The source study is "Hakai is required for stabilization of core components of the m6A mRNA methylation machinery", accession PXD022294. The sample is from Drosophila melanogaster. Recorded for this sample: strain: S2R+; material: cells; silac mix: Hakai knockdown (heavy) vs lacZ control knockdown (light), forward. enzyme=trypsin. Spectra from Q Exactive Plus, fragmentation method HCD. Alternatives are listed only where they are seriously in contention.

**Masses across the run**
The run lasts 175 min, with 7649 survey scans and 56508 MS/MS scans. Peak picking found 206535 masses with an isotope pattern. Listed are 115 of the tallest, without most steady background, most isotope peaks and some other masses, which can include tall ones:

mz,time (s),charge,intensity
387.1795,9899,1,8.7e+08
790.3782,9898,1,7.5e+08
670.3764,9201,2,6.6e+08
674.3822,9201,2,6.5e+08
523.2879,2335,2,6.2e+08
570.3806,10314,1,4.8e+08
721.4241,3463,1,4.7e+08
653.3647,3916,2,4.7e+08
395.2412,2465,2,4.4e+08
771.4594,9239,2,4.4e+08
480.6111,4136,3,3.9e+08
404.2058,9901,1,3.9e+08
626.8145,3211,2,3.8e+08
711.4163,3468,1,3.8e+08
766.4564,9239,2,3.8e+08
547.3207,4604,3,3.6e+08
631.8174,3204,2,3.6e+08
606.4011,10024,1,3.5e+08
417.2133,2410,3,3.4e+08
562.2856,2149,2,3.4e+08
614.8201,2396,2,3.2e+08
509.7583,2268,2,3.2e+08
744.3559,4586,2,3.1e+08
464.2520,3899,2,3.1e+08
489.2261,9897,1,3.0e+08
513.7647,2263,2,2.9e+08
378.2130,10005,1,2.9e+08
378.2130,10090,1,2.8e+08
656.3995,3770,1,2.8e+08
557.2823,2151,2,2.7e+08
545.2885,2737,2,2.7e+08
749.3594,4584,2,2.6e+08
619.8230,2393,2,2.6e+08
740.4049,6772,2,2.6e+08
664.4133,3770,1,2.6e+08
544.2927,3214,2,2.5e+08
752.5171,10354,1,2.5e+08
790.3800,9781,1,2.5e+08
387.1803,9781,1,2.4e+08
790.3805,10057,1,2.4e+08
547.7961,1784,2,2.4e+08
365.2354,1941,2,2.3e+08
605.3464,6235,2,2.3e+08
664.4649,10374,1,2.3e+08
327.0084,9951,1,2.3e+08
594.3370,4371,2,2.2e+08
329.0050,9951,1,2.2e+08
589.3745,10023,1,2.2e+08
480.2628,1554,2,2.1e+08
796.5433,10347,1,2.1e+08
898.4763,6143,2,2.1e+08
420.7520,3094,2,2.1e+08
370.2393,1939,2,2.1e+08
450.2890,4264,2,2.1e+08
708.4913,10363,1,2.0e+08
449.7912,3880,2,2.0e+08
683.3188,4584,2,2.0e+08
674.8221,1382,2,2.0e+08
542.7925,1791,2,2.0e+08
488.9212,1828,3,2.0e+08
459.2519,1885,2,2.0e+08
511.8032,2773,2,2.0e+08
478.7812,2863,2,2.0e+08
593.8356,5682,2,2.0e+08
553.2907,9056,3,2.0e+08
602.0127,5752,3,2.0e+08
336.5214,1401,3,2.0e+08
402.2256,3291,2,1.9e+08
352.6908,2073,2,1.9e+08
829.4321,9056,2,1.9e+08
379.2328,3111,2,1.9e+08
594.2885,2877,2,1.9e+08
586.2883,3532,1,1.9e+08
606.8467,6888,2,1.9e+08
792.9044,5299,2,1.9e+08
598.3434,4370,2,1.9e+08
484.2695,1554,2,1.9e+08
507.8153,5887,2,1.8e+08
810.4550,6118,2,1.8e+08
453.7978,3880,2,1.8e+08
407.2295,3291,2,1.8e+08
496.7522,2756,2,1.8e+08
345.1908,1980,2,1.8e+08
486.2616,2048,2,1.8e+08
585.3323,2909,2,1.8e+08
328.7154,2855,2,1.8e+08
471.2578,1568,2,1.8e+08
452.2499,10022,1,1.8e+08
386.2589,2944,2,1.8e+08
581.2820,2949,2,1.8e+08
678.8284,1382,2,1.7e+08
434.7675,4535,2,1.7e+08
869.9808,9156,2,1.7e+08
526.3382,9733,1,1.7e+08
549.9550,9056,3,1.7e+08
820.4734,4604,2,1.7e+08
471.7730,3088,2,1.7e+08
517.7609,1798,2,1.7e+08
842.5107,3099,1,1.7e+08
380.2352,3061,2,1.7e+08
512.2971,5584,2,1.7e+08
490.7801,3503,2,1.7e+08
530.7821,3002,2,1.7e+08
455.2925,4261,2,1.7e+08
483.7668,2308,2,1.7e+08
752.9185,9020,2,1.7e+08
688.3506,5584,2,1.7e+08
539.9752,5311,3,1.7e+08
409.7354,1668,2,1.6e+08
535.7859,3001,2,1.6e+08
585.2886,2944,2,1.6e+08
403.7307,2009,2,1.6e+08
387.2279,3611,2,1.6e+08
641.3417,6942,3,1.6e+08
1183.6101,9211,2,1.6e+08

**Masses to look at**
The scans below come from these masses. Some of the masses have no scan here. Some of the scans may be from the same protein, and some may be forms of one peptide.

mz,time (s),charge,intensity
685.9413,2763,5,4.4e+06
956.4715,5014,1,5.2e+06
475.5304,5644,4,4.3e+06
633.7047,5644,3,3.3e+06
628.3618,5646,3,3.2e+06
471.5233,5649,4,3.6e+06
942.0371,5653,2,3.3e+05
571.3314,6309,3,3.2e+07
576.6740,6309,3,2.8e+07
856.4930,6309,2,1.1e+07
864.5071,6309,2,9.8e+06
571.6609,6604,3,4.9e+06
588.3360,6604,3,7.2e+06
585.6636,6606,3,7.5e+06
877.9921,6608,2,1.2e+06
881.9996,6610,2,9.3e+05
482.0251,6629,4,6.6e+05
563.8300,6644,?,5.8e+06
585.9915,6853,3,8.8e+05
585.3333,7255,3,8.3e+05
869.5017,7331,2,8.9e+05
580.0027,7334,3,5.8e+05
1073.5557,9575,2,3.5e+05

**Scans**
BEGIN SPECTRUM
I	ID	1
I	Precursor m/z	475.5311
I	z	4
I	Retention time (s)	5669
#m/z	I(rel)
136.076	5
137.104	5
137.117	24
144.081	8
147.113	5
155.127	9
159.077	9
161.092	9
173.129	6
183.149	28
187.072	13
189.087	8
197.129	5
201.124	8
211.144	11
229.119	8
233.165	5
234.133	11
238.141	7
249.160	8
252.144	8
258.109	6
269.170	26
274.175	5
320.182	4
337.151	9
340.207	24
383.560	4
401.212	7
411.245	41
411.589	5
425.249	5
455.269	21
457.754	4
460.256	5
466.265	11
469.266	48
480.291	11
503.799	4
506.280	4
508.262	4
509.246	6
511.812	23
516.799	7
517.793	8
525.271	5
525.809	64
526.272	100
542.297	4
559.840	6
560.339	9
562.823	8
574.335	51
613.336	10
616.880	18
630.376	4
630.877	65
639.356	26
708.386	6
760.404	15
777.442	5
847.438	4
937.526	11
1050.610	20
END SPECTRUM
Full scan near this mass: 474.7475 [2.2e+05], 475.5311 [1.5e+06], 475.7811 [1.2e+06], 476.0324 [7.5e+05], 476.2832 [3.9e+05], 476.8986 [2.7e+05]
ID: K(+8.01)HVLQWHIPIIDAANK(+8.01)
Confidence in the match: firm, 99%
Ion assignments: y5 (526.272), b10(2+) (630.877), b8(2+) (525.809), b9(2+) (574.335), b7(2+) (469.266), y4 (411.245), IP-28 internal (183.149), y6 (639.356), y2 (269.170), y1-18 (137.117), y3 (340.207), b8 (1050.610), DA internal (187.072), IP internal (211.144), b7 (937.526), y1 (155.127), DA-28 internal (159.077), y2-17 (252.144), ID internal (229.119), ID-28 internal (201.124), b8-18(2+) (516.799), DAA internal (258.109), y5-17 (509.246), b2 (274.175), b7-18(2+) (460.256), y8(2+) (425.249), y5-18 (508.262), y6(2+) (320.182)

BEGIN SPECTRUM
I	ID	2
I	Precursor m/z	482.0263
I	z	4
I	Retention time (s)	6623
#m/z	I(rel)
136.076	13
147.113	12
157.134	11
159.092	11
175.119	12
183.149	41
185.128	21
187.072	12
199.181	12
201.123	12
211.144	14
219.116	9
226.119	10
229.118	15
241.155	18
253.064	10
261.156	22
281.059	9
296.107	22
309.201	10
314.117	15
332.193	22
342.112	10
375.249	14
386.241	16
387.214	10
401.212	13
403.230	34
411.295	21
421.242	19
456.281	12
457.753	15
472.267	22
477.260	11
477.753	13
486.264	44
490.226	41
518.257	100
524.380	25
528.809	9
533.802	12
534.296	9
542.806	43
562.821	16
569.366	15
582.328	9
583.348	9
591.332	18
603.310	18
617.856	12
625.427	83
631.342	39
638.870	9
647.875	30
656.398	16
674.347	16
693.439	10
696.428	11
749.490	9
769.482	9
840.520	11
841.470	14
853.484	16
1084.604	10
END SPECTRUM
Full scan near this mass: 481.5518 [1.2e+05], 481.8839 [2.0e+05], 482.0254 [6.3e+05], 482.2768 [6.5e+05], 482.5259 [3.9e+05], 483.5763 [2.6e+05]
ID: (+42.01)-KHVLQWHIPIIDAANK
Confidence in the match: speculative, 30%
Also possible: none of these (fair, 70%)
Ion assignments: y5 (518.257), b7(2+) (486.264), b8(2+) (542.806), y6 (631.342), y4 (403.230), b10(2+) (647.875), y3 (332.193), y2 (261.156), y8(2+) (421.242), b9(2+) (591.332), b7-17(2+) (477.753), b8-18(2+) (533.802), y1 (147.113), b7-18(2+) (477.260), imm W (159.092), b8 (1084.604), b9-18(2+) (582.328), b10-18(2+) (638.870), b8-17(2+) (534.296)

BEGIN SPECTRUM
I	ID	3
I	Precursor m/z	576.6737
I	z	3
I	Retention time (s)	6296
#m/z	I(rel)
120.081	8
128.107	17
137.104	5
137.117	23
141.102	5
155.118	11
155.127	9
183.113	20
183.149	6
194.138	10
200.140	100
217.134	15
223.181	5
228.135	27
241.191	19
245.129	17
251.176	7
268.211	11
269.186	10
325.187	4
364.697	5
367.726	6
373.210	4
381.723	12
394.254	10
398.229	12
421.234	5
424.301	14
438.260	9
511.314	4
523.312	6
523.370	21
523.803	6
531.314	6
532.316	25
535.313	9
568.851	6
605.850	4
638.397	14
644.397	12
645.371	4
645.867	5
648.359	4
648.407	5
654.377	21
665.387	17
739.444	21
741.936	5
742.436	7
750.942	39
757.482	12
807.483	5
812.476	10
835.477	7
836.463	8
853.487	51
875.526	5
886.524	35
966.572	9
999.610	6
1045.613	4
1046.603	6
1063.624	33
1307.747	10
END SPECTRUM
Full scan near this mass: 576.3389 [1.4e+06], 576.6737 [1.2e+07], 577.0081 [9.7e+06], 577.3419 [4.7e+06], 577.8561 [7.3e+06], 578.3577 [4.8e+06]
ID: NLGK(+8.01)PFPLNTDVGVLK(+8.01)
Confidence in the match: firm, 99%
Ion assignments: a2 (200.140), y8 (853.487), y14(2+) (750.942), y10 (1063.624), b2 (228.135), y10(2+) (532.316), y1-18 (137.117), y7 (739.444), y5 (523.370), y12(2+) (654.377), PF internal (245.129), b6 (665.387), PF-28 internal (217.134), y4 (424.301), y6 (638.397), b7(2+) (381.723), y2 (268.211), y12 (1307.747), GK(+8.01) internal (194.138), y1 (155.127), y9 (966.572), GK(+8.01)PF internal (438.260), y8-17 (836.463), imm F (120.081), y14-17(2+) (742.436), y8-18 (835.477), y10-17(2+) (523.803), y10-18(2+) (523.312), y10-17 (1046.603), y12-17(2+) (645.867), y14-18(2+) (741.936), b8 (875.526), y15(2+) (807.483), y12-18(2+) (645.371), y11(2+) (605.850), y10-18 (1045.613), b7-17(2+) (373.210), PLN internal (325.187), b6-17 (648.359)

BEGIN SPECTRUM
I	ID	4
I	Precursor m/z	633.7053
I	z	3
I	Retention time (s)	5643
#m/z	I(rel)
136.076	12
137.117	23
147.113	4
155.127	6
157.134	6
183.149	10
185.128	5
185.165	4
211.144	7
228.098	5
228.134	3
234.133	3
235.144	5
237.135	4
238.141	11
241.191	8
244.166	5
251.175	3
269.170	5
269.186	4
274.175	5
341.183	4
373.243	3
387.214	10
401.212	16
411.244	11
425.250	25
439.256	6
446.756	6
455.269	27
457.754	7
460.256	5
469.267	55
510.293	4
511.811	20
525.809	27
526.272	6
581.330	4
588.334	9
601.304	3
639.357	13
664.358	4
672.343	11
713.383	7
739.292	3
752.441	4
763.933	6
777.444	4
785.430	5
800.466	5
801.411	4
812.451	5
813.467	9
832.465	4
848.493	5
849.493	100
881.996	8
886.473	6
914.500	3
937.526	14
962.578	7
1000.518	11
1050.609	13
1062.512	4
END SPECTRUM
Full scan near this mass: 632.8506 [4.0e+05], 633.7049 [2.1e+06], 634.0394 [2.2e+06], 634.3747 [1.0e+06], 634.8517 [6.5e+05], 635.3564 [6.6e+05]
Same neutral mass as scan 1, in a different charge state and at about the same time. Shared peaks include that scan's b8, b8(2+), y1, y2, y4, y5, y6 and y8(2+).
ID: K(+8.01)HVLQWHIPIIDAANK(+8.01)
Confidence in the match: firm, 99%
Ion assignments: y8 (849.493), b7(2+) (469.267), b8(2+) (525.809), y8(2+) (425.250), y1-18 (137.117), b7 (937.526), b8 (1050.609), y6 (639.357), y4 (411.244), IP-28 internal (183.149), y14(2+) (813.467), y15(3+) (588.334), y15(2+) (881.996), IP internal (211.144), y9 (962.578), PIID internal (439.256), y5 (526.272), y13(2+) (763.933), y1 (155.127), b2 (274.175), b6 (800.466), y2 (269.170), b7-18(2+) (460.256), PIIDAA internal (581.330), y7 (752.441), PIIDA internal (510.293), HV internal (237.135), y8-17 (832.465), b3 (373.243)

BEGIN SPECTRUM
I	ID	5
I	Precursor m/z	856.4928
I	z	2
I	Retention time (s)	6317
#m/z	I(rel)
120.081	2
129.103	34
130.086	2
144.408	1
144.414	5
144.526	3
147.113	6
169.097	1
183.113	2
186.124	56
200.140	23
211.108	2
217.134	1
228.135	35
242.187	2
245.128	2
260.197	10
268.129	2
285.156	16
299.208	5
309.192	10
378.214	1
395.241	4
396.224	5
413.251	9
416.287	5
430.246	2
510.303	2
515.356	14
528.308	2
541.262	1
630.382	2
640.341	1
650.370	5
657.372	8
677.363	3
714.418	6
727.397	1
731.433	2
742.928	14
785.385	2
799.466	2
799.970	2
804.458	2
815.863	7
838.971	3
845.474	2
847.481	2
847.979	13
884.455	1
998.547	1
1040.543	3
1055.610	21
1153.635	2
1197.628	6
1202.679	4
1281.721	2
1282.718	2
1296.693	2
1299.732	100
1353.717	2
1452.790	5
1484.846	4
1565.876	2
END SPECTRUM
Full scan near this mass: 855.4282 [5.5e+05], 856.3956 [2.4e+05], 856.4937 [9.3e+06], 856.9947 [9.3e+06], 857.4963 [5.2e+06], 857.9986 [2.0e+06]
Relative to scan 3, the neutral mass is about 16.03 Da lighter. Recurring here: that scan's b2. Shifted by that mass, divided by the ion's charge: that scan's y14(2+) to 742.928, y15(2+) to 799.466.
ID: NLGKPFPLNTDVGVLK
Confidence in the match: firm, 99%
Ion assignments: y12 (1299.732), GK internal (186.124), b2 (228.135), y1-18 (129.103), a2 (200.140), y10 (1055.610), b3 (285.156), y14(2+) (742.928), y5 (515.356), parent-17(2+) (847.979), y2 (260.197), b4 (413.251), b6 (657.372), b11 (1197.628), y13(2+) (714.418), y1 (147.113), y12(2+) (650.370), y4 (416.287), b14 (1452.790), LGK internal (299.208), b4-17 (396.224), b4-18 (395.241), y14 (1484.846), y11 (1202.679), b13(2+) (677.363), y15(2+) iso1 (799.970), b15 (1565.876), y8 (845.474), PF internal (245.128), y12-18 iso1 (1282.718), b12 (1296.693), y10(2+) (528.308), y7 (731.433), b2-17 (211.108), b5 (510.303), y15(2+) (799.466), GKPF internal (430.246), parent-18(2+) (847.481), b3-17 (268.129), y12-18 (1281.721), b13 (1353.717), y1-17 (130.086), y2-18 (242.187), y6 (630.382), imm F (120.081), PF-28 internal (217.134), b6-17 (640.341), PLNTD internal (541.262)

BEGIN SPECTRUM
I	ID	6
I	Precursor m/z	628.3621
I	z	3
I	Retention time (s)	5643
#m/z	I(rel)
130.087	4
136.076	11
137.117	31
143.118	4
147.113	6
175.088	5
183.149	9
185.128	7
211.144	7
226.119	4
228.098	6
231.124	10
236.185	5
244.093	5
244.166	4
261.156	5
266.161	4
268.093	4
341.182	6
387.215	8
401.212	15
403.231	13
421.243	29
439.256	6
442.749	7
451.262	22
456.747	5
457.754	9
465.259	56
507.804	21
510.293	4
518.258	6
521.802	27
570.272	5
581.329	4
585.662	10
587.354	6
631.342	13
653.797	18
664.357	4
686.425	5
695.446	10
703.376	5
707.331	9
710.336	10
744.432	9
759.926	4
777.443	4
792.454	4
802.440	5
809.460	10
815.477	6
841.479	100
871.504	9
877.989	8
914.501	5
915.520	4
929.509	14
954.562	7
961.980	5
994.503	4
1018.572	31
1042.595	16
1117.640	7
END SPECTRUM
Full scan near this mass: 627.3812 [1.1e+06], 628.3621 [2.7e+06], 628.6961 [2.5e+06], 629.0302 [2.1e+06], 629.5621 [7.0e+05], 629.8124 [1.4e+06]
ID: KHVLQWHIPIIDAANK
Confidence in the match: firm, 99%
Ion assignments: y8 (841.479), b7(2+) (465.259), y8(2+) (421.243), b8(2+) (521.802), b8 (1042.595), b7 (929.509), y4 (403.231), y6 (631.342), y15(3+) (585.662), y14(2+) (809.460), IP-28 internal (183.149), y7 (744.432), y15(2+) (877.989), IP internal (211.144), y9 (954.562), y5 (518.258), PIID internal (439.256), y1 (147.113), b7-17(2+) (456.747), y2 (261.156), b2 (266.161), PIIDAA internal (581.329), y13(2+) (759.926), b6 (792.454), PIIDA internal (510.293), y1-17 (130.087)

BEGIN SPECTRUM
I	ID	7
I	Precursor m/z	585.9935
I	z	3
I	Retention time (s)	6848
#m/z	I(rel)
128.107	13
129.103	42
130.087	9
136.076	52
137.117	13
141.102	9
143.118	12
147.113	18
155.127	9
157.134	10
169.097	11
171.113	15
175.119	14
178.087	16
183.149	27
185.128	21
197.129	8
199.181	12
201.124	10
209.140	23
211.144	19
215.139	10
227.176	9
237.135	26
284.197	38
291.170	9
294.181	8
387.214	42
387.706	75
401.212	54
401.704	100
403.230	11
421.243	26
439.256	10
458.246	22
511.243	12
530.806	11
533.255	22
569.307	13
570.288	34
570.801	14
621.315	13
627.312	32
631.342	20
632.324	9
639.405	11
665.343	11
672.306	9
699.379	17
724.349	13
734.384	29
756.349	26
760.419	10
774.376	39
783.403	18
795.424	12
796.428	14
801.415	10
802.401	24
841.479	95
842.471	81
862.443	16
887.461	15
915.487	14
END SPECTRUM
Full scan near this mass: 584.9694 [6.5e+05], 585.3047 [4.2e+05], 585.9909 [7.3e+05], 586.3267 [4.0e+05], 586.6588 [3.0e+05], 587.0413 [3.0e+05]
Against scan 6, the neutral mass is about 127.11 Da lighter. The peaks in common include that scan's y1, y4, y6, y8 and y8(2+). Shifted by that mass, divided by the ion's charge: scan 6's b6 to 665.343 (b5 here), b7 to 802.401 (b6 here), b7(2+) to 401.704 (b6(2+) here), b8 to 915.487 (b7 here), b8(2+) to 458.246 (b7(2+) here).
ID: HVLQ(+0.98)WHIPIIDAANK
Confidence in the match: good, 95%
Ion assignments: b6(2+) (401.704), y8 (841.479), y1-18 (129.103), b2 (237.135), y8(2+) (421.243), b6 (802.401), a2 (209.140), b7(2+) (458.246), y6 (631.342), y1 (147.113), b7 (915.487), b14-18(2+) (796.428), y4 (403.230), b5 (665.343), PIID internal (439.256), y13(2+) (760.419), y1-17 (130.087)

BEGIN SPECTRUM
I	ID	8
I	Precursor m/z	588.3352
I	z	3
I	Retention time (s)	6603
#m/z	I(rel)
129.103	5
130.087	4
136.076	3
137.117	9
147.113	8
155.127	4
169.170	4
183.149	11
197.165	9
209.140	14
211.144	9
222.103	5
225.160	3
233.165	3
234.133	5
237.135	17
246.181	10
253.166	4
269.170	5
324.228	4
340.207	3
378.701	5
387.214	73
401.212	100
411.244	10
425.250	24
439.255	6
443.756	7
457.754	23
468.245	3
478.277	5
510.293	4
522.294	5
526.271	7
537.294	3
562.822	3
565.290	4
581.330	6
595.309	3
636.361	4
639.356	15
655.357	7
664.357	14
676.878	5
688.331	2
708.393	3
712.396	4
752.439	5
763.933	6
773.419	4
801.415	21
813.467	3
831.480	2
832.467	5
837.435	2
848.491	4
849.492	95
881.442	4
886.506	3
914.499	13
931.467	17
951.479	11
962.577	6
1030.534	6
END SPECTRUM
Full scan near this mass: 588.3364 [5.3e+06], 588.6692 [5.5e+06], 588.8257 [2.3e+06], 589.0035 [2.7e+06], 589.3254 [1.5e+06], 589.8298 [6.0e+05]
Compared with scan 4, this peptide measures about 136.11 Da lighter. Shared peaks include scan 4's y5, y6, y7, y8, y8(2+), y9, y13(2+) and y14(2+). Moved by the same mass, divided by the ion's charge: scan 4's b3 to 237.135 (b2 here), b6 to 664.357 (b5 here), b7 to 801.415 (b6 here), b7(2+) to 401.212 (b6(2+) here), b8 to 914.499 (b7 here).
ID: HVLQWHIPIIDAANK(+8.01)
Confidence in the match: firm, 99%
Ion assignments: b6(2+) (401.212), y8 (849.492), y8(2+) (425.250), b7(2+) (457.754), b6 (801.415), b2 (237.135), y6 (639.356), b5 (664.357), a2 (209.140), b7 (914.499), IP-28 internal (183.149), y4 (411.244), IP internal (211.144), y1-18 (137.117), y5 (526.271), y13(2+) (763.933), y9 (962.577), PIIDAA internal (581.330), PIID internal (439.255), b4 (478.277), b11(2+) (676.878), y2 (269.170), y8-17 (832.467), y7 (752.439), a5 (636.361), y1 (155.127), b12(2+) (712.396), IPI internal (324.228), PIIDA internal (510.293), a6 (773.419), LQWH internal (565.290), y3 (340.207), y14(2+) (813.467), b9(2+) (562.822), a7 (886.506), y8-18 (831.480)

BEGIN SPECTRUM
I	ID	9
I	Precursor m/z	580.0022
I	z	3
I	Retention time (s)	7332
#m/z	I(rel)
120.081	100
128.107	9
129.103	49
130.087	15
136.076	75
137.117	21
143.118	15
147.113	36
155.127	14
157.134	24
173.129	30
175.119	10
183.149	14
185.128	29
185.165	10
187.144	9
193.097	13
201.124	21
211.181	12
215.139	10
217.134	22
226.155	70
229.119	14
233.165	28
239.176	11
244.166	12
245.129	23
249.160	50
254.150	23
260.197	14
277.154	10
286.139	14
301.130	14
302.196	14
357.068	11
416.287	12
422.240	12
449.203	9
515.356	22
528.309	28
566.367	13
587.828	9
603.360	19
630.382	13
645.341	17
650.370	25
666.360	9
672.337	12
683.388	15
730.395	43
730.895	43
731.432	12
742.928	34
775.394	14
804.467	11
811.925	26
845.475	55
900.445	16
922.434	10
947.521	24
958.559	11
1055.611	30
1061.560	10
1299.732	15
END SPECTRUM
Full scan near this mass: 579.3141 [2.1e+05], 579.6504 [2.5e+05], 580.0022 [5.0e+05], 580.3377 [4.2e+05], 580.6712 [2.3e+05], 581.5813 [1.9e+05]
Relative to scan 5, this peptide measures about 26.01 Da heavier. Recurring here: that scan's y6, y7, y8, y10, y10(2+), y12, y12(2+) and y14(2+). Moved by the same mass: that scan's b2 to 254.150, b6 to 683.388.
ID: (+26.02)-NLGKPFPLNTDVGVLK
Confidence in the match: good, 85%
Also possible: none of these (speculative, 15%)
Ion assignments: imm F (120.081), a2 (226.155), y8 (845.475), y1-18 (129.103), b14-18(2+) (730.895), y1 (147.113), y14(2+) (742.928), y10 (1055.611), y10(2+) (528.309), y12(2+) (650.370), b2 (254.150), PF internal (245.129), PF-28 internal (217.134), y5 (515.356), y1-17 (130.087), y12 (1299.732), b6 (683.388), y2 (260.197), y6 (630.382), b4-17 (422.240), y7 (731.432), y4 (416.287), y9 (958.559), b6-17 (666.360)

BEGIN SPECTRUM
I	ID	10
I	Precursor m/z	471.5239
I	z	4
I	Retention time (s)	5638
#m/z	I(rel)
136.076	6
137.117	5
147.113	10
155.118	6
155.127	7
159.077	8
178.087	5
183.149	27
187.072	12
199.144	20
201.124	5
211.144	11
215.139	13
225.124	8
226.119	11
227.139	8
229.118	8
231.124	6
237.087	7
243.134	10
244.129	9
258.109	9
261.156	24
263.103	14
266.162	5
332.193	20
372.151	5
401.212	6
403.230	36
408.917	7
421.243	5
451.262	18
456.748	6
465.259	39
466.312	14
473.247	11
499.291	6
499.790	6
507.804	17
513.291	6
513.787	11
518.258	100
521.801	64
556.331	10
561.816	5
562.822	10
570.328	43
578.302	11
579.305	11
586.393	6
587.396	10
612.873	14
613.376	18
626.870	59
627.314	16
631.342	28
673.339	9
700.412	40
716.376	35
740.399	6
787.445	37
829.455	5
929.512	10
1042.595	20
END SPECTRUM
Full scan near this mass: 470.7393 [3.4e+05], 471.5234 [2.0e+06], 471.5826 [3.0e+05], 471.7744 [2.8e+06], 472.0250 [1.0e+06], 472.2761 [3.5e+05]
Same neutral mass as scan 6, in a different charge state and at about the same time. The peaks in common include scan 6's b8, b8(2+), y1, y2, y4, y5, y6 and y8(2+).
ID: KHVLQWHIPIIDAANK
Confidence in the match: firm, 99%
Ion assignments: y5 (518.258), b8(2+) (521.801), b10(2+) (626.870), b9(2+) (570.328), b7(2+) (465.259), y4 (403.230), y6 (631.342), IP-28 internal (183.149), y2 (261.156), y3 (332.193), b8 (1042.595), DA internal (187.072), IP internal (211.144), y1 (147.113), b7 (929.512), DAA internal (258.109), y2-17 (244.129), DA-28 internal (159.077), ID internal (229.118), b8-17(2+) (513.291), b7-17(2+) (456.748), b9-17(2+) (561.816), y8(2+) (421.243), b2 (266.162), DAAN internal (372.151), ID-28 internal (201.124)

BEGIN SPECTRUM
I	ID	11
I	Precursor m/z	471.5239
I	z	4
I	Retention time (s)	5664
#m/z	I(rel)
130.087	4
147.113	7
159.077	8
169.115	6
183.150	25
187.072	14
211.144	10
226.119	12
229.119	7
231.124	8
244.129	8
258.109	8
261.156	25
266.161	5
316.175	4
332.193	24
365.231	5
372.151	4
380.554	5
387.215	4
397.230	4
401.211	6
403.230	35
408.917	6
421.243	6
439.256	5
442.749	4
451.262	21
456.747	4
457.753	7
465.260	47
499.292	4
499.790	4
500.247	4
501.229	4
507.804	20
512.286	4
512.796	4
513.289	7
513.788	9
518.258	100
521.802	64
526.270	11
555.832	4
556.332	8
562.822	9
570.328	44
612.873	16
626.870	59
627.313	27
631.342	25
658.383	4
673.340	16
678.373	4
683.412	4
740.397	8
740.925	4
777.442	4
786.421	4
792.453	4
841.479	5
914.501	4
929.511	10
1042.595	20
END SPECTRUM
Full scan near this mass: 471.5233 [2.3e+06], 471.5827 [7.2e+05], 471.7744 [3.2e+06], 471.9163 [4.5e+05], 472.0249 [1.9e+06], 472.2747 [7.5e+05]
Same precursor as scan 10 and at about the same time. The peaks in common include scan 10's b10(2+), y1, y2, y3, y4, y5, y6 and y8(2+).
ID: KHVLQWHIPIIDAANK
Confidence in the match: firm, 99%
Ion assignments: y5 (518.258), b8(2+) (521.802), b10(2+) (626.870), b7(2+) (465.260), b9(2+) (570.328), y4 (403.230), y6 (631.342), IP-28 internal (183.150), y2 (261.156), y3 (332.193), b8 (1042.595), DA internal (187.072), b7 (929.511), IP internal (211.144), y2-17 (244.129), DAA internal (258.109), DA-28 internal (159.077), y1 (147.113), b8-17(2+) (513.289), ID internal (229.119), y8(2+) (421.243), y8 (841.479), b9(3+) (380.554), b2 (266.161), PIID internal (439.256), b3 (365.231), b12(2+) (740.925), DAAN internal (372.151), y6(2+) (316.175), y5-18 (500.247), b11(2+) (683.412), y1-17 (130.087), b6 (792.453), y5-17 (501.229), b8-18(2+) (512.796), b7-17(2+) (456.747)

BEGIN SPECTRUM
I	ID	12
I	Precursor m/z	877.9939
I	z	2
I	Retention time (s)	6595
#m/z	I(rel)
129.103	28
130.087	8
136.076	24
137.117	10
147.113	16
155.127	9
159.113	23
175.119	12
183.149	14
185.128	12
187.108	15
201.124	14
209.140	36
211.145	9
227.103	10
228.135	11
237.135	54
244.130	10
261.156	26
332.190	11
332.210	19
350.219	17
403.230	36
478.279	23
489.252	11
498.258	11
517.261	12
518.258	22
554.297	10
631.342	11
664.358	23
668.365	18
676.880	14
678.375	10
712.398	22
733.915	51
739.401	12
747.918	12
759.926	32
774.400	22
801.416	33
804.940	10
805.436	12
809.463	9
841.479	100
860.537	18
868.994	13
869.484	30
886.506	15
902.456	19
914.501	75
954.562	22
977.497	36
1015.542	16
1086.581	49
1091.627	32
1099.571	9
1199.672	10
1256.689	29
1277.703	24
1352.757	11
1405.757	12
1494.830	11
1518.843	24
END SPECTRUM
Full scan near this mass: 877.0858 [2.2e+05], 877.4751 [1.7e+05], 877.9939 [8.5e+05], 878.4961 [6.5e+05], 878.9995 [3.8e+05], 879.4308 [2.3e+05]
Against scan 7, this peptide measures about 0.99 Da lighter. Shared peaks include that scan's b2, y1, y4, y6 and y8. Moved by the same mass, divided by the ion's charge: scan 7's b5 to 664.358, b6 to 801.416, b7 to 914.501, y13(2+) to 759.926.
ID: HVLQWHIPIIDAANK
Confidence in the match: firm, 99%
Ion assignments: y8 (841.479), b7 (914.501), b2 (237.135), y4 (403.230), a2 (209.140), b6 (801.416), y10 (1091.627), y13(2+) (759.926), parent-17(2+) (869.484), y1-18 (129.103), y2 (261.156), y13 (1518.843), y11 (1277.703), b4 (478.279), b5 (664.358), y5 (518.258), y9 (954.562), b12(2+) (712.398), b3-18 (332.210), b11-17(2+) (668.365), b3 (350.219), y1 (147.113), a7 (886.506), IP-28 internal (183.149), b11(2+) (676.880), b14(2+) iso1 (805.436), b13-17(2+) (739.401), b13(2+) (747.918), y12 (1405.757), y3 (332.190), b13 (1494.830), y6 (631.342), b11 (1352.757), b14(2+) (804.940), y2-17 (244.130), IP internal (211.145), y14(2+) (809.463), y1-17 (130.087)

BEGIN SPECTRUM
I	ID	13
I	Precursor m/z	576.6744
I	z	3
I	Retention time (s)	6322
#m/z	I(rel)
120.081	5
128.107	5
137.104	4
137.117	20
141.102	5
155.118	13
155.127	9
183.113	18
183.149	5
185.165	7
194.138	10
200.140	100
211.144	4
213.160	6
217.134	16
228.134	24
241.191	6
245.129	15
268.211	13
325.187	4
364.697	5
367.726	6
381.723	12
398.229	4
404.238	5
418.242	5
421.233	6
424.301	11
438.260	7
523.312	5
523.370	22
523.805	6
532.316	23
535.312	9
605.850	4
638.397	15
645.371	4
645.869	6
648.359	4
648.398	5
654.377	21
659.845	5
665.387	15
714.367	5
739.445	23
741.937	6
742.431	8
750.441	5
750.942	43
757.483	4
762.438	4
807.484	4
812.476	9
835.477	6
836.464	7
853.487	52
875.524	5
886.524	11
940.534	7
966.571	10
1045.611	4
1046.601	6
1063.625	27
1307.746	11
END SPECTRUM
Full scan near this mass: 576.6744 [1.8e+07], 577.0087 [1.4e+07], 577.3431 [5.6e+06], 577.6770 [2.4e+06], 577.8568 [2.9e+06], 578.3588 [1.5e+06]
The same precursor as scan 3 and at about the same time. The peaks in common include that scan's y9, y10, y10(2+), y11(2+), y12, y12(2+), y14(2+) and y15(2+).
ID: NLGK(+8.01)PFPLNTDVGVLK(+8.01)
Confidence in the match: firm, 99%
Ion assignments: a2 (200.140), y8 (853.487), y14(2+) (750.942), y10 (1063.625), b2 (228.134), y10(2+) (532.316), y7 (739.445), y5 (523.370), y12(2+) (654.377), y1-18 (137.117), PF-28 internal (217.134), b6 (665.387), PF internal (245.129), y6 (638.397), y2 (268.211), b7(2+) (381.723), y12 (1307.746), y4 (424.301), y9 (966.571), GK(+8.01) internal (194.138), y1 (155.127), y14-17(2+) (742.431), y8-17 (836.464), GK(+8.01)PF internal (438.260), VL-28 internal (185.165), y10-17 (1046.601), y14-18(2+) (741.937), y8-18 (835.477), y12-17(2+) (645.869), y10-17(2+) (523.805), VL internal (213.160), b8 (875.524), PL-28 internal (183.149), y10-18(2+) (523.312), imm F (120.081), y8-18(2+) (418.242), b4-17 (404.238), b6-17 (648.359), PLN internal (325.187), b7 (762.438), y12-18(2+) (645.371), y10-18 (1045.611), y15(2+) (807.484), y11(2+) (605.850), PL internal (211.144)

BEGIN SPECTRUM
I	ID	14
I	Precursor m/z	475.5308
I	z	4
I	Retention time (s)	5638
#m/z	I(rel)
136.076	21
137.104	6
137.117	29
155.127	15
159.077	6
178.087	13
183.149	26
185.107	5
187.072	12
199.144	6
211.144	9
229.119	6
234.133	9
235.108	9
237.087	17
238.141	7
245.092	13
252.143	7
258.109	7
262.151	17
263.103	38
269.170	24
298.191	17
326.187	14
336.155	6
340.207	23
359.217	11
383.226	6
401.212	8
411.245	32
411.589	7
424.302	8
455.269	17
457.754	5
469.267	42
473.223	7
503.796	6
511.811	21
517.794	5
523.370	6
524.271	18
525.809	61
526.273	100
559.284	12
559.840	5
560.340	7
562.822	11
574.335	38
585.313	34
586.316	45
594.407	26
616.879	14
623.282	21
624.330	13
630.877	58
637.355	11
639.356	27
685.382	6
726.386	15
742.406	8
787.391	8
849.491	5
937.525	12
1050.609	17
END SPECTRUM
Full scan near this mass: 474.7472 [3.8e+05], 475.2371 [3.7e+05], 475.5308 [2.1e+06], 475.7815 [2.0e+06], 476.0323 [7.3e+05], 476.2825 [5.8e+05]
The same neutral mass as scan 4, in a different charge state and at about the same time. The peaks in common include that scan's b8, b8(2+), y1, y2, y4, y5, y6 and y8.
ID: K(+8.01)HVLQWHIPIIDAANK(+8.01)
Confidence in the match: firm, 99%
Ion assignments: y5 (526.273), b8(2+) (525.809), b10(2+) (630.877), b7(2+) (469.267), b9(2+) (574.335), y4 (411.245), y1-18 (137.117), y6 (639.356), IP-28 internal (183.149), y2 (269.170), y3 (340.207), b8 (1050.609), y1 (155.127), DA internal (187.072), b7 (937.525), IP internal (211.144), DAA internal (258.109), y2-17 (252.143), DA-28 internal (159.077), b9(3+) (383.226), ID internal (229.119), y8 (849.491)

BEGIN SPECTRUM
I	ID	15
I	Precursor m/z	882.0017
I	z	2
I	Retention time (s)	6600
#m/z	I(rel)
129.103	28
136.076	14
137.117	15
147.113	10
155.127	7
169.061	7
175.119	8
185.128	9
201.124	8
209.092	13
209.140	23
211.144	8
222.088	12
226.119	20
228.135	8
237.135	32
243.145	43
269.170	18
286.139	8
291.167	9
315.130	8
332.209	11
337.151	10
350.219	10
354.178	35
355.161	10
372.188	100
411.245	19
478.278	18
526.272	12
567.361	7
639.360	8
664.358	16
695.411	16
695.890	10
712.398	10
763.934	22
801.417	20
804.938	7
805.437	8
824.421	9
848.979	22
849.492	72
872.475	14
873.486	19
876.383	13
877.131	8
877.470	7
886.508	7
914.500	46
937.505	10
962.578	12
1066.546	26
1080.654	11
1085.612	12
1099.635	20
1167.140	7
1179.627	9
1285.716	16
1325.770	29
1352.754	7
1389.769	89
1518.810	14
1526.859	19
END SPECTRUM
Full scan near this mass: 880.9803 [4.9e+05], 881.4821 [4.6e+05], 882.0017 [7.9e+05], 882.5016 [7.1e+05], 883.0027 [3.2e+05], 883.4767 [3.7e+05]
The same neutral mass as scan 8, in a different charge state and at about the same time. Shared peaks include that scan's y1, y2, y4, y5, y6, y8, y9 and y13(2+).
ID: HVLQWHIPIIDAANK(+8.01)
Confidence in the match: firm, 99%
Ion assignments: y8 (849.492), b7 (914.500), b2 (237.135), a2 (209.140), y13(2+) (763.934), b6 (801.417), y10 (1099.635), parent-17(2+) (873.486), y4 (411.245), y13 (1526.859), y2 (269.170), b4 (478.278), y11 (1285.716), b5 (664.358), y1-18 (137.117), y9 (962.578), y5 (526.272), b3-18 (332.209), b3 (350.219), b12(2+) (712.398), b14(2+) iso1 (805.437), y6 (639.360), b14(2+) (804.938), b11 (1352.754), a7 (886.508), y1 (155.127)

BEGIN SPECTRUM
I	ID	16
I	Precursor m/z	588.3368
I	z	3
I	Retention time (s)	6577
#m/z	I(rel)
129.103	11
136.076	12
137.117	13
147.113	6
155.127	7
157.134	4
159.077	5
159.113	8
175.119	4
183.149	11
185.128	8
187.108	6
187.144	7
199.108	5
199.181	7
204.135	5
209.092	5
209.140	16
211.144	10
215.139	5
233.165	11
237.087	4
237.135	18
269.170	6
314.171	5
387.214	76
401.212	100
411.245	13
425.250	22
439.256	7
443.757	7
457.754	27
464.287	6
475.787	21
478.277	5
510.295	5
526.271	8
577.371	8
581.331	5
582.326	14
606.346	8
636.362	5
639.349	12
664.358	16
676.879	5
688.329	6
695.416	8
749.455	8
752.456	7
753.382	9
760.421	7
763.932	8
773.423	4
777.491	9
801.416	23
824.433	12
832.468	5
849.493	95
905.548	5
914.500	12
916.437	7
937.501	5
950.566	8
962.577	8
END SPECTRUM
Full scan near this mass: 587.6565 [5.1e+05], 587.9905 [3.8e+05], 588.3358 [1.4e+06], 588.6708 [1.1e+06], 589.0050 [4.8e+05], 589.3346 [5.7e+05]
The same neutral mass as scan 15, in a different charge state and at about the same time. The peaks in common include that scan's b7, y1, y2, y4, y5, y8, y9 and y13(2+).
ID: HVLQWHIPIIDAANK(+8.01)
Confidence in the match: firm, 99%
Ion assignments: b6(2+) (401.212), y8 (849.493), b7(2+) (457.754), b6 (801.416), y8(2+) (425.250), b2 (237.135), b5 (664.358), a2 (209.140), parent-18(3+) (582.326), y1-18 (137.117), y4 (411.245), b7 (914.500), IP-28 internal (183.149), IP internal (211.144), y5 (526.271), y9 (962.577), y13(2+) (763.932), PIID internal (439.256), y1 (155.127), y2 (269.170), b4 (478.277), PIIDAA internal (581.331), y8-17 (832.468), b11(2+) (676.879), a5 (636.362), PIIDA internal (510.295), a6 (773.423)

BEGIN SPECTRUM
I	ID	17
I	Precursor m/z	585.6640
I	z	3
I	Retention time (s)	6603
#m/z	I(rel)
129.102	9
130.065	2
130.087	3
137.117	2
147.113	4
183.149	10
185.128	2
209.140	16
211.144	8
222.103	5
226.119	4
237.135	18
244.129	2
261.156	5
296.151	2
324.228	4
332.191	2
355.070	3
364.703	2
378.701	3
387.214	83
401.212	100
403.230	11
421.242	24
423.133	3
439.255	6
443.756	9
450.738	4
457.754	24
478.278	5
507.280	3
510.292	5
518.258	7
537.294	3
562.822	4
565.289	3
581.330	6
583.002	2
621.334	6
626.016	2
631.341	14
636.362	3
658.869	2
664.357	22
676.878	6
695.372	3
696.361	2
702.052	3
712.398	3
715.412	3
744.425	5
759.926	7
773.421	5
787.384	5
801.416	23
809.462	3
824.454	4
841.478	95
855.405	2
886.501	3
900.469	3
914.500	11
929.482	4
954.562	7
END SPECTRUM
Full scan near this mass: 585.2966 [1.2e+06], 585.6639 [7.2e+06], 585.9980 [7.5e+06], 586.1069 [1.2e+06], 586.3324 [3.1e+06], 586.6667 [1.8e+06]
Same neutral mass as scan 12, in a different charge state and at about the same time. Recurring here: that scan's y3, y4, y5, y6, y8, y9, y13(2+) and y14(2+).
ID: HVLQWHIPIIDAANK
Confidence in the match: firm, 99%
Ion assignments: b6(2+) (401.212), y8 (841.478), y8(2+) (421.242), b7(2+) (457.754), b6 (801.416), b5 (664.357), b2 (237.135), a2 (209.140), y6 (631.341), b7 (914.500), y4 (403.230), IP-28 internal (183.149), y1-18 (129.102), IP internal (211.144), y13(2+) (759.926), y5 (518.258), y9 (954.562), PIID internal (439.255), PIIDAA internal (581.330), b11(2+) (676.878), y7 (744.425), b4 (478.278), y2 (261.156), a6 (773.421), PIIDA internal (510.292), y8-17 (824.454), b9(2+) (562.822), y1 (147.113), IPI internal (324.228), LQWH internal (565.289), b12(2+) (712.398), a5 (636.362), y14(2+) (809.462), a7 (886.501), y1-17 (130.087), y2-17 (244.129), y3 (332.191)

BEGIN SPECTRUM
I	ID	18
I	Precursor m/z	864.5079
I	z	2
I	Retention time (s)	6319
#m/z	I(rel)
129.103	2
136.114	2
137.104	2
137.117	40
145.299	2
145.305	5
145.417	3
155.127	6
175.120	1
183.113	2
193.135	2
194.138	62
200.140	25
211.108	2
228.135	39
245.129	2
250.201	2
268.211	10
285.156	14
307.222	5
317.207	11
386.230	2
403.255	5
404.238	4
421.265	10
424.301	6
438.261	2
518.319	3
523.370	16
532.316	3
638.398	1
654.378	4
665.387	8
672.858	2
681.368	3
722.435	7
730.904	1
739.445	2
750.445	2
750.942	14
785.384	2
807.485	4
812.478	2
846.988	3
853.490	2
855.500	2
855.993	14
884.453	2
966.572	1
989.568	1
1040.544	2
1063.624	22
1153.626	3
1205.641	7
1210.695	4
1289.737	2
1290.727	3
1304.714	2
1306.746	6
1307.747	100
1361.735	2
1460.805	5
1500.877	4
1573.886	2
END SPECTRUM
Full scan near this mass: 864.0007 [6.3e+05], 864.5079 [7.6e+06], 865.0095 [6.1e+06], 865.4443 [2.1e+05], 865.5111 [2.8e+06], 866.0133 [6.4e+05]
The same neutral mass as scan 13, at another charge and at about the same time. Recurring here: scan 13's y8, y9, y10, y10(2+), y12, y12(2+), y14(2+) and y15(2+).
ID: NLGK(+8.01)PFPLNTDVGVLK(+8.01)
Confidence in the match: firm, 99%
Ion assignments: y12 (1307.747), GK(+8.01) internal (194.138), y1-18 (137.117), b2 (228.135), a2 (200.140), y10 (1063.624), y5 (523.370), y14(2+) (750.942), b3 (285.156), parent-17(2+) (855.993), b4 (421.265), y2 (268.211), b6 (665.387), b11 (1205.641), y13(2+) (722.435), y4 (424.301), y1 (155.127), LGK(+8.01) internal (307.222), b14 (1460.805), b4-18 (403.255), y14 (1500.877), y11 (1210.695), y12(2+) (654.378), b4-17 (404.238), y15(2+) (807.485), b13(2+) (681.368), y10(2+) (532.316), y12-17 (1290.727), b5 (518.319), b2-17 (211.108), PF internal (245.129), parent-18(2+) (855.500), y8 (853.490), b15 (1573.886), y7 (739.445), y12-18 (1289.737), b13 (1361.735), b8(2+) (438.261), b13-17(2+) (672.858), y2-18 (250.201), b12 (1304.714), b14(2+) (730.904), y9 (966.572), y6 (638.398), b9 (989.568)

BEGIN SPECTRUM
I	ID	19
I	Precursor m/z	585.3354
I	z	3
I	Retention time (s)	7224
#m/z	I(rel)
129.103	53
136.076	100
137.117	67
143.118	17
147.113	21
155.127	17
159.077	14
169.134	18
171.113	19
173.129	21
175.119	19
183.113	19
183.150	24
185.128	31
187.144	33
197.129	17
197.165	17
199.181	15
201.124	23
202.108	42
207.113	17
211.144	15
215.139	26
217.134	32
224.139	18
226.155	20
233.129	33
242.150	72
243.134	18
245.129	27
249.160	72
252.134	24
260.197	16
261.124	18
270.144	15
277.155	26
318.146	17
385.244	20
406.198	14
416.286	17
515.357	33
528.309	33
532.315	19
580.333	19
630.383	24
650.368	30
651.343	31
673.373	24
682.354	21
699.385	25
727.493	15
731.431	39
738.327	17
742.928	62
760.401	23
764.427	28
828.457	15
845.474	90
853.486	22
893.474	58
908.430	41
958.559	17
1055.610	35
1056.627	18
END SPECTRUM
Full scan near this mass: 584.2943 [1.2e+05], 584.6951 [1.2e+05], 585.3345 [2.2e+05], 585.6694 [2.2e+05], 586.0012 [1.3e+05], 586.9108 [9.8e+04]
Compared with scan 5, the neutral mass is about 42.01 Da heavier. Shared peaks include that scan's y5, y6, y7, y8, y10, y10(2+), y12(2+) and y14(2+). Moved by the same mass: that scan's b2 to 270.144, b6 to 699.385.
ID: (+42.01)-NLGKPFPLNTDVGVLK
Confidence in the match: fair, 70%
Also possible: none of these (speculative, 30%)
Ion assignments: y8 (845.474), a2 (242.150), y14(2+) (742.928), y1-18 (129.103), y7 (731.431), y10 (1055.610), y5 (515.357), y10(2+) (528.309), y12(2+) (650.368), b6 (699.385), b2-18 (252.134), y6 (630.383), y1 (147.113), b6-17 (682.354), y9 (958.559), y4 (416.286), y2 (260.197), b2 (270.144)

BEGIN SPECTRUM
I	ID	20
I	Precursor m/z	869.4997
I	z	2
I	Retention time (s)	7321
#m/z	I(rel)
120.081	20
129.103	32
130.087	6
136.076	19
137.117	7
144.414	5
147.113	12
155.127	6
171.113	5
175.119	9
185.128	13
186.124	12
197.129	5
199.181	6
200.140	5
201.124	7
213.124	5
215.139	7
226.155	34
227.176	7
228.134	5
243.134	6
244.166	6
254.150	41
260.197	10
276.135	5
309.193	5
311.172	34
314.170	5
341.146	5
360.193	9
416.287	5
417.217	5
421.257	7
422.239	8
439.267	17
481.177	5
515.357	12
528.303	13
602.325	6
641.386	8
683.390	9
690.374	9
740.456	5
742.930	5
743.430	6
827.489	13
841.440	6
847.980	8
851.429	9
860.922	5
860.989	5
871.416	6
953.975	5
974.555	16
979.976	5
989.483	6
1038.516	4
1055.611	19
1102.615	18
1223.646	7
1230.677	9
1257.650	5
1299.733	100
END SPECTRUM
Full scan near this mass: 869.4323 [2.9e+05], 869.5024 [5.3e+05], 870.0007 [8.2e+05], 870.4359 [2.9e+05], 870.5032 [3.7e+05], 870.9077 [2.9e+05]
Same neutral mass as scan 9, at another charge and at about the same time. Recurring here: that scan's b6, y1, y2, y4, y5, y10, y12 and y14(2+).
ID: (+26.02)-NLGKPFPLNTDVGVLK
Confidence in the match: fair, 80%
Also possible: none of these (speculative, 20%)
Ion assignments: y12 (1299.733), b2 (254.150), a2 (226.155), b3 (311.172), y1-18 (129.103), imm F (120.081), y10 (1055.611), b4 (439.267), y1 (147.113), y5 (515.357), GK internal (186.124), y2 (260.197), b6 (683.390), b13(2+) (690.374), b4-17 (422.239), b4-18 (421.257), b11 (1223.646), y1-17 (130.087), y14(2+) iso1 (743.430), y4 (416.287), LN-28 internal (200.140), y14(2+) (742.930), LN internal (228.134), LG internal (171.113), parent-17(2+) (860.989)

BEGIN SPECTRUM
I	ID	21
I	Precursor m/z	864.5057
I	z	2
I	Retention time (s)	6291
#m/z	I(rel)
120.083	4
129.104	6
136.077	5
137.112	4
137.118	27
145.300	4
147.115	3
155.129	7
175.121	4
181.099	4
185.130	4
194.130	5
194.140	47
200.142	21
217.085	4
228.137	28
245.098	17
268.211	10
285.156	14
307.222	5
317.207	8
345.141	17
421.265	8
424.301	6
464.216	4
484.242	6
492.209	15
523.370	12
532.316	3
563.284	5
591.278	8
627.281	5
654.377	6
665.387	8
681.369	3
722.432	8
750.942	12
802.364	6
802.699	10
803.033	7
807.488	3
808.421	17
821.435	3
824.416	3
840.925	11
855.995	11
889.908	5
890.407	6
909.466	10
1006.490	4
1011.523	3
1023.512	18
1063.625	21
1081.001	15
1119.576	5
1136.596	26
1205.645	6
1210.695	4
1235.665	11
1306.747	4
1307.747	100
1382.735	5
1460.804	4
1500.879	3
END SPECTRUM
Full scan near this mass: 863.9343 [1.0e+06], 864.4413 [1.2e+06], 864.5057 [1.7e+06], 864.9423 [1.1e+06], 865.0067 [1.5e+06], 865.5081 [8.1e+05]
Same neutral mass as scan 3, in a different charge state and at about the same time. The peaks in common include that scan's y4, y5, y10, y10(2+), y12, y12(2+), y14(2+) and y15(2+).
ID: NLGK(+8.01)PFPLNTDVGVLK(+8.01)
Confidence in the match: firm, 99%
Ion assignments: y12 (1307.747), GK(+8.01) internal (194.140), b2 (228.137), y1-18 (137.118), a2 (200.142), y10 (1063.625), b3 (285.156), y14(2+) (750.942), y5 (523.370), parent-17(2+) (855.995), y2 (268.211), b4 (421.265), b6 (665.387), y13(2+) (722.432), y1 (155.129), b11 (1205.645), y4 (424.301), y12(2+) (654.377), LGK(+8.01) internal (307.222), imm F (120.083), b14 (1460.804), y11 (1210.695), y10(2+) (532.316), b13(2+) (681.369), y15(2+) (807.488), y14 (1500.879)

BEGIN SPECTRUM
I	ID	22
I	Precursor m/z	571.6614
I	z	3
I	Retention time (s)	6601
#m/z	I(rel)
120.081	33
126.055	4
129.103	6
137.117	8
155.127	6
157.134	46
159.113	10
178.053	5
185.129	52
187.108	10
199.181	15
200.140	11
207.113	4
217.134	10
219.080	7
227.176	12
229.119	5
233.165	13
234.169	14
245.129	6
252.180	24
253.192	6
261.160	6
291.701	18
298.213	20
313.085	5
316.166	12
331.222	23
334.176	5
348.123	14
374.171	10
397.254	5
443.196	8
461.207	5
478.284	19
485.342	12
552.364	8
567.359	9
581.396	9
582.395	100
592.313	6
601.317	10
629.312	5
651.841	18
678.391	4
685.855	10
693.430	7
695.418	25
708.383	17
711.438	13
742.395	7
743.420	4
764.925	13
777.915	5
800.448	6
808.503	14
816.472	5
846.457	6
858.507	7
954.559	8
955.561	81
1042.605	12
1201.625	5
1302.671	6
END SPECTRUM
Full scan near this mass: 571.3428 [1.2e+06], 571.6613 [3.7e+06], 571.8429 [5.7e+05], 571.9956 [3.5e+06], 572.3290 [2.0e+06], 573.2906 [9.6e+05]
ID: NLGKPFPLN(+0.98)TDVGVLK
Confidence in the match: speculative, 35%
Also possible: none of these (fair, 65%)
Ion assignments: imm F (120.081), a2 (200.140), y8 (846.457), y1-18 (129.103), y14(2+) (743.420)

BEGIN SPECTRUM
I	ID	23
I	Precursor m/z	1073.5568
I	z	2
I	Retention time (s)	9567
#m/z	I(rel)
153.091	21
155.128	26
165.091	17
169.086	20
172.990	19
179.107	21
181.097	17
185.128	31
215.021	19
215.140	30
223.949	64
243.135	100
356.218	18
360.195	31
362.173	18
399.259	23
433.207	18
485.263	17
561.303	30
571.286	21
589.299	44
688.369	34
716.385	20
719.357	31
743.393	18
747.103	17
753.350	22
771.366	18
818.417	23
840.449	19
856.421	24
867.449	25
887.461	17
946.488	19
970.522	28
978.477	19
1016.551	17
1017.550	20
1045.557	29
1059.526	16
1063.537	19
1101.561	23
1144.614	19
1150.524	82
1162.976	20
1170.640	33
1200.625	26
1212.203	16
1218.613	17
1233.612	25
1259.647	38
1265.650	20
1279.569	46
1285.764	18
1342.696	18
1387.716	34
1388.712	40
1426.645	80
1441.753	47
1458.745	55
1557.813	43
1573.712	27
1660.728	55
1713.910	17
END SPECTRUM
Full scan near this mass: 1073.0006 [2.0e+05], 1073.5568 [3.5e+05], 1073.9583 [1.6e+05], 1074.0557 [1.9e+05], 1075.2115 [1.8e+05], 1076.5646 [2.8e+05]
ID: TPYAGVVAQDVVQVDSEAAVK
Confidence in the match: firm, 99%
Ion assignments: y14 (1458.745), b6 (589.299), y15 (1557.813), y13 iso1 (1388.712), y12 (1259.647), b7 (688.369), y13 (1387.716), y7 (719.357), a6 (561.303), y10 (1045.557), b12 (1200.625), b11 (1101.561), y8 (818.417), b6-18 (571.286), y9 (946.488), y11 (1144.614), b4 (433.207), b3 (362.173), y17 (1713.910), b2-18 (181.097), b9 (887.461)

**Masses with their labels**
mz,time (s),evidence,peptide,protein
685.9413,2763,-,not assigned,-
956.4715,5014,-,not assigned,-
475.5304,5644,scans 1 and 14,K(+8.01)HVLQWHIPIIDAANK(+8.01),deltaCOP
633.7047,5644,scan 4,K(+8.01)HVLQWHIPIIDAANK(+8.01),deltaCOP
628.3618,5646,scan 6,KHVLQWHIPIIDAANK,deltaCOP
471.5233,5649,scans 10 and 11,KHVLQWHIPIIDAANK,deltaCOP
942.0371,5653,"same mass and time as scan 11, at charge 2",KHVLQWHIPIIDAANK,deltaCOP
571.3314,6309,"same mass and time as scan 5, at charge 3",NLGKPFPLNTDVGVLK,deltaCOP
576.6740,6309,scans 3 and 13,NLGK(+8.01)PFPLNTDVGVLK(+8.01),deltaCOP
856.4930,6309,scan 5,NLGKPFPLNTDVGVLK,deltaCOP
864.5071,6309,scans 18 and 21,NLGK(+8.01)PFPLNTDVGVLK(+8.01),deltaCOP
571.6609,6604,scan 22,NLGKPFPLN(+0.98)TDVGVLK (only a guess),"deltaCOP, if the peptide is right"
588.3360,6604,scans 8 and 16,HVLQWHIPIIDAANK(+8.01),deltaCOP
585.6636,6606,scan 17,HVLQWHIPIIDAANK,deltaCOP
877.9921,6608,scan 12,HVLQWHIPIIDAANK,deltaCOP
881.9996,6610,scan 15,HVLQWHIPIIDAANK(+8.01),deltaCOP
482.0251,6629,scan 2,(+42.01)-KHVLQWHIPIIDAANK (only a guess),"deltaCOP, if the peptide is right"
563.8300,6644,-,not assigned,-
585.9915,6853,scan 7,HVLQ(+0.98)WHIPIIDAANK,deltaCOP
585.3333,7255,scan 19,(+42.01)-NLGKPFPLNTDVGVLK (uncertain),"deltaCOP, if the peptide is right"
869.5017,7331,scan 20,(+26.02)-NLGKPFPLNTDVGVLK (uncertain),"deltaCOP, if the peptide is right"
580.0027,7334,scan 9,(+26.02)-NLGKPFPLNTDVGVLK,deltaCOP
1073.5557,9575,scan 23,TPYAGVVAQDVVQVDSEAAVK,deltaCOP

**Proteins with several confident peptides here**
- Scans 1, 3, 4, 5, 6, 7, 8, 9, 10, 11, 12, 13, 14, 15, 16, 17, 18, 21 and 23: 4 peptides of Coatomer subunit delta (deltaCOP, Q9W555). These scans cover residues 368-383, 455-470 and 497-517 of its 532 residues. Scans 2, 19, 20 and 22 may belong here too.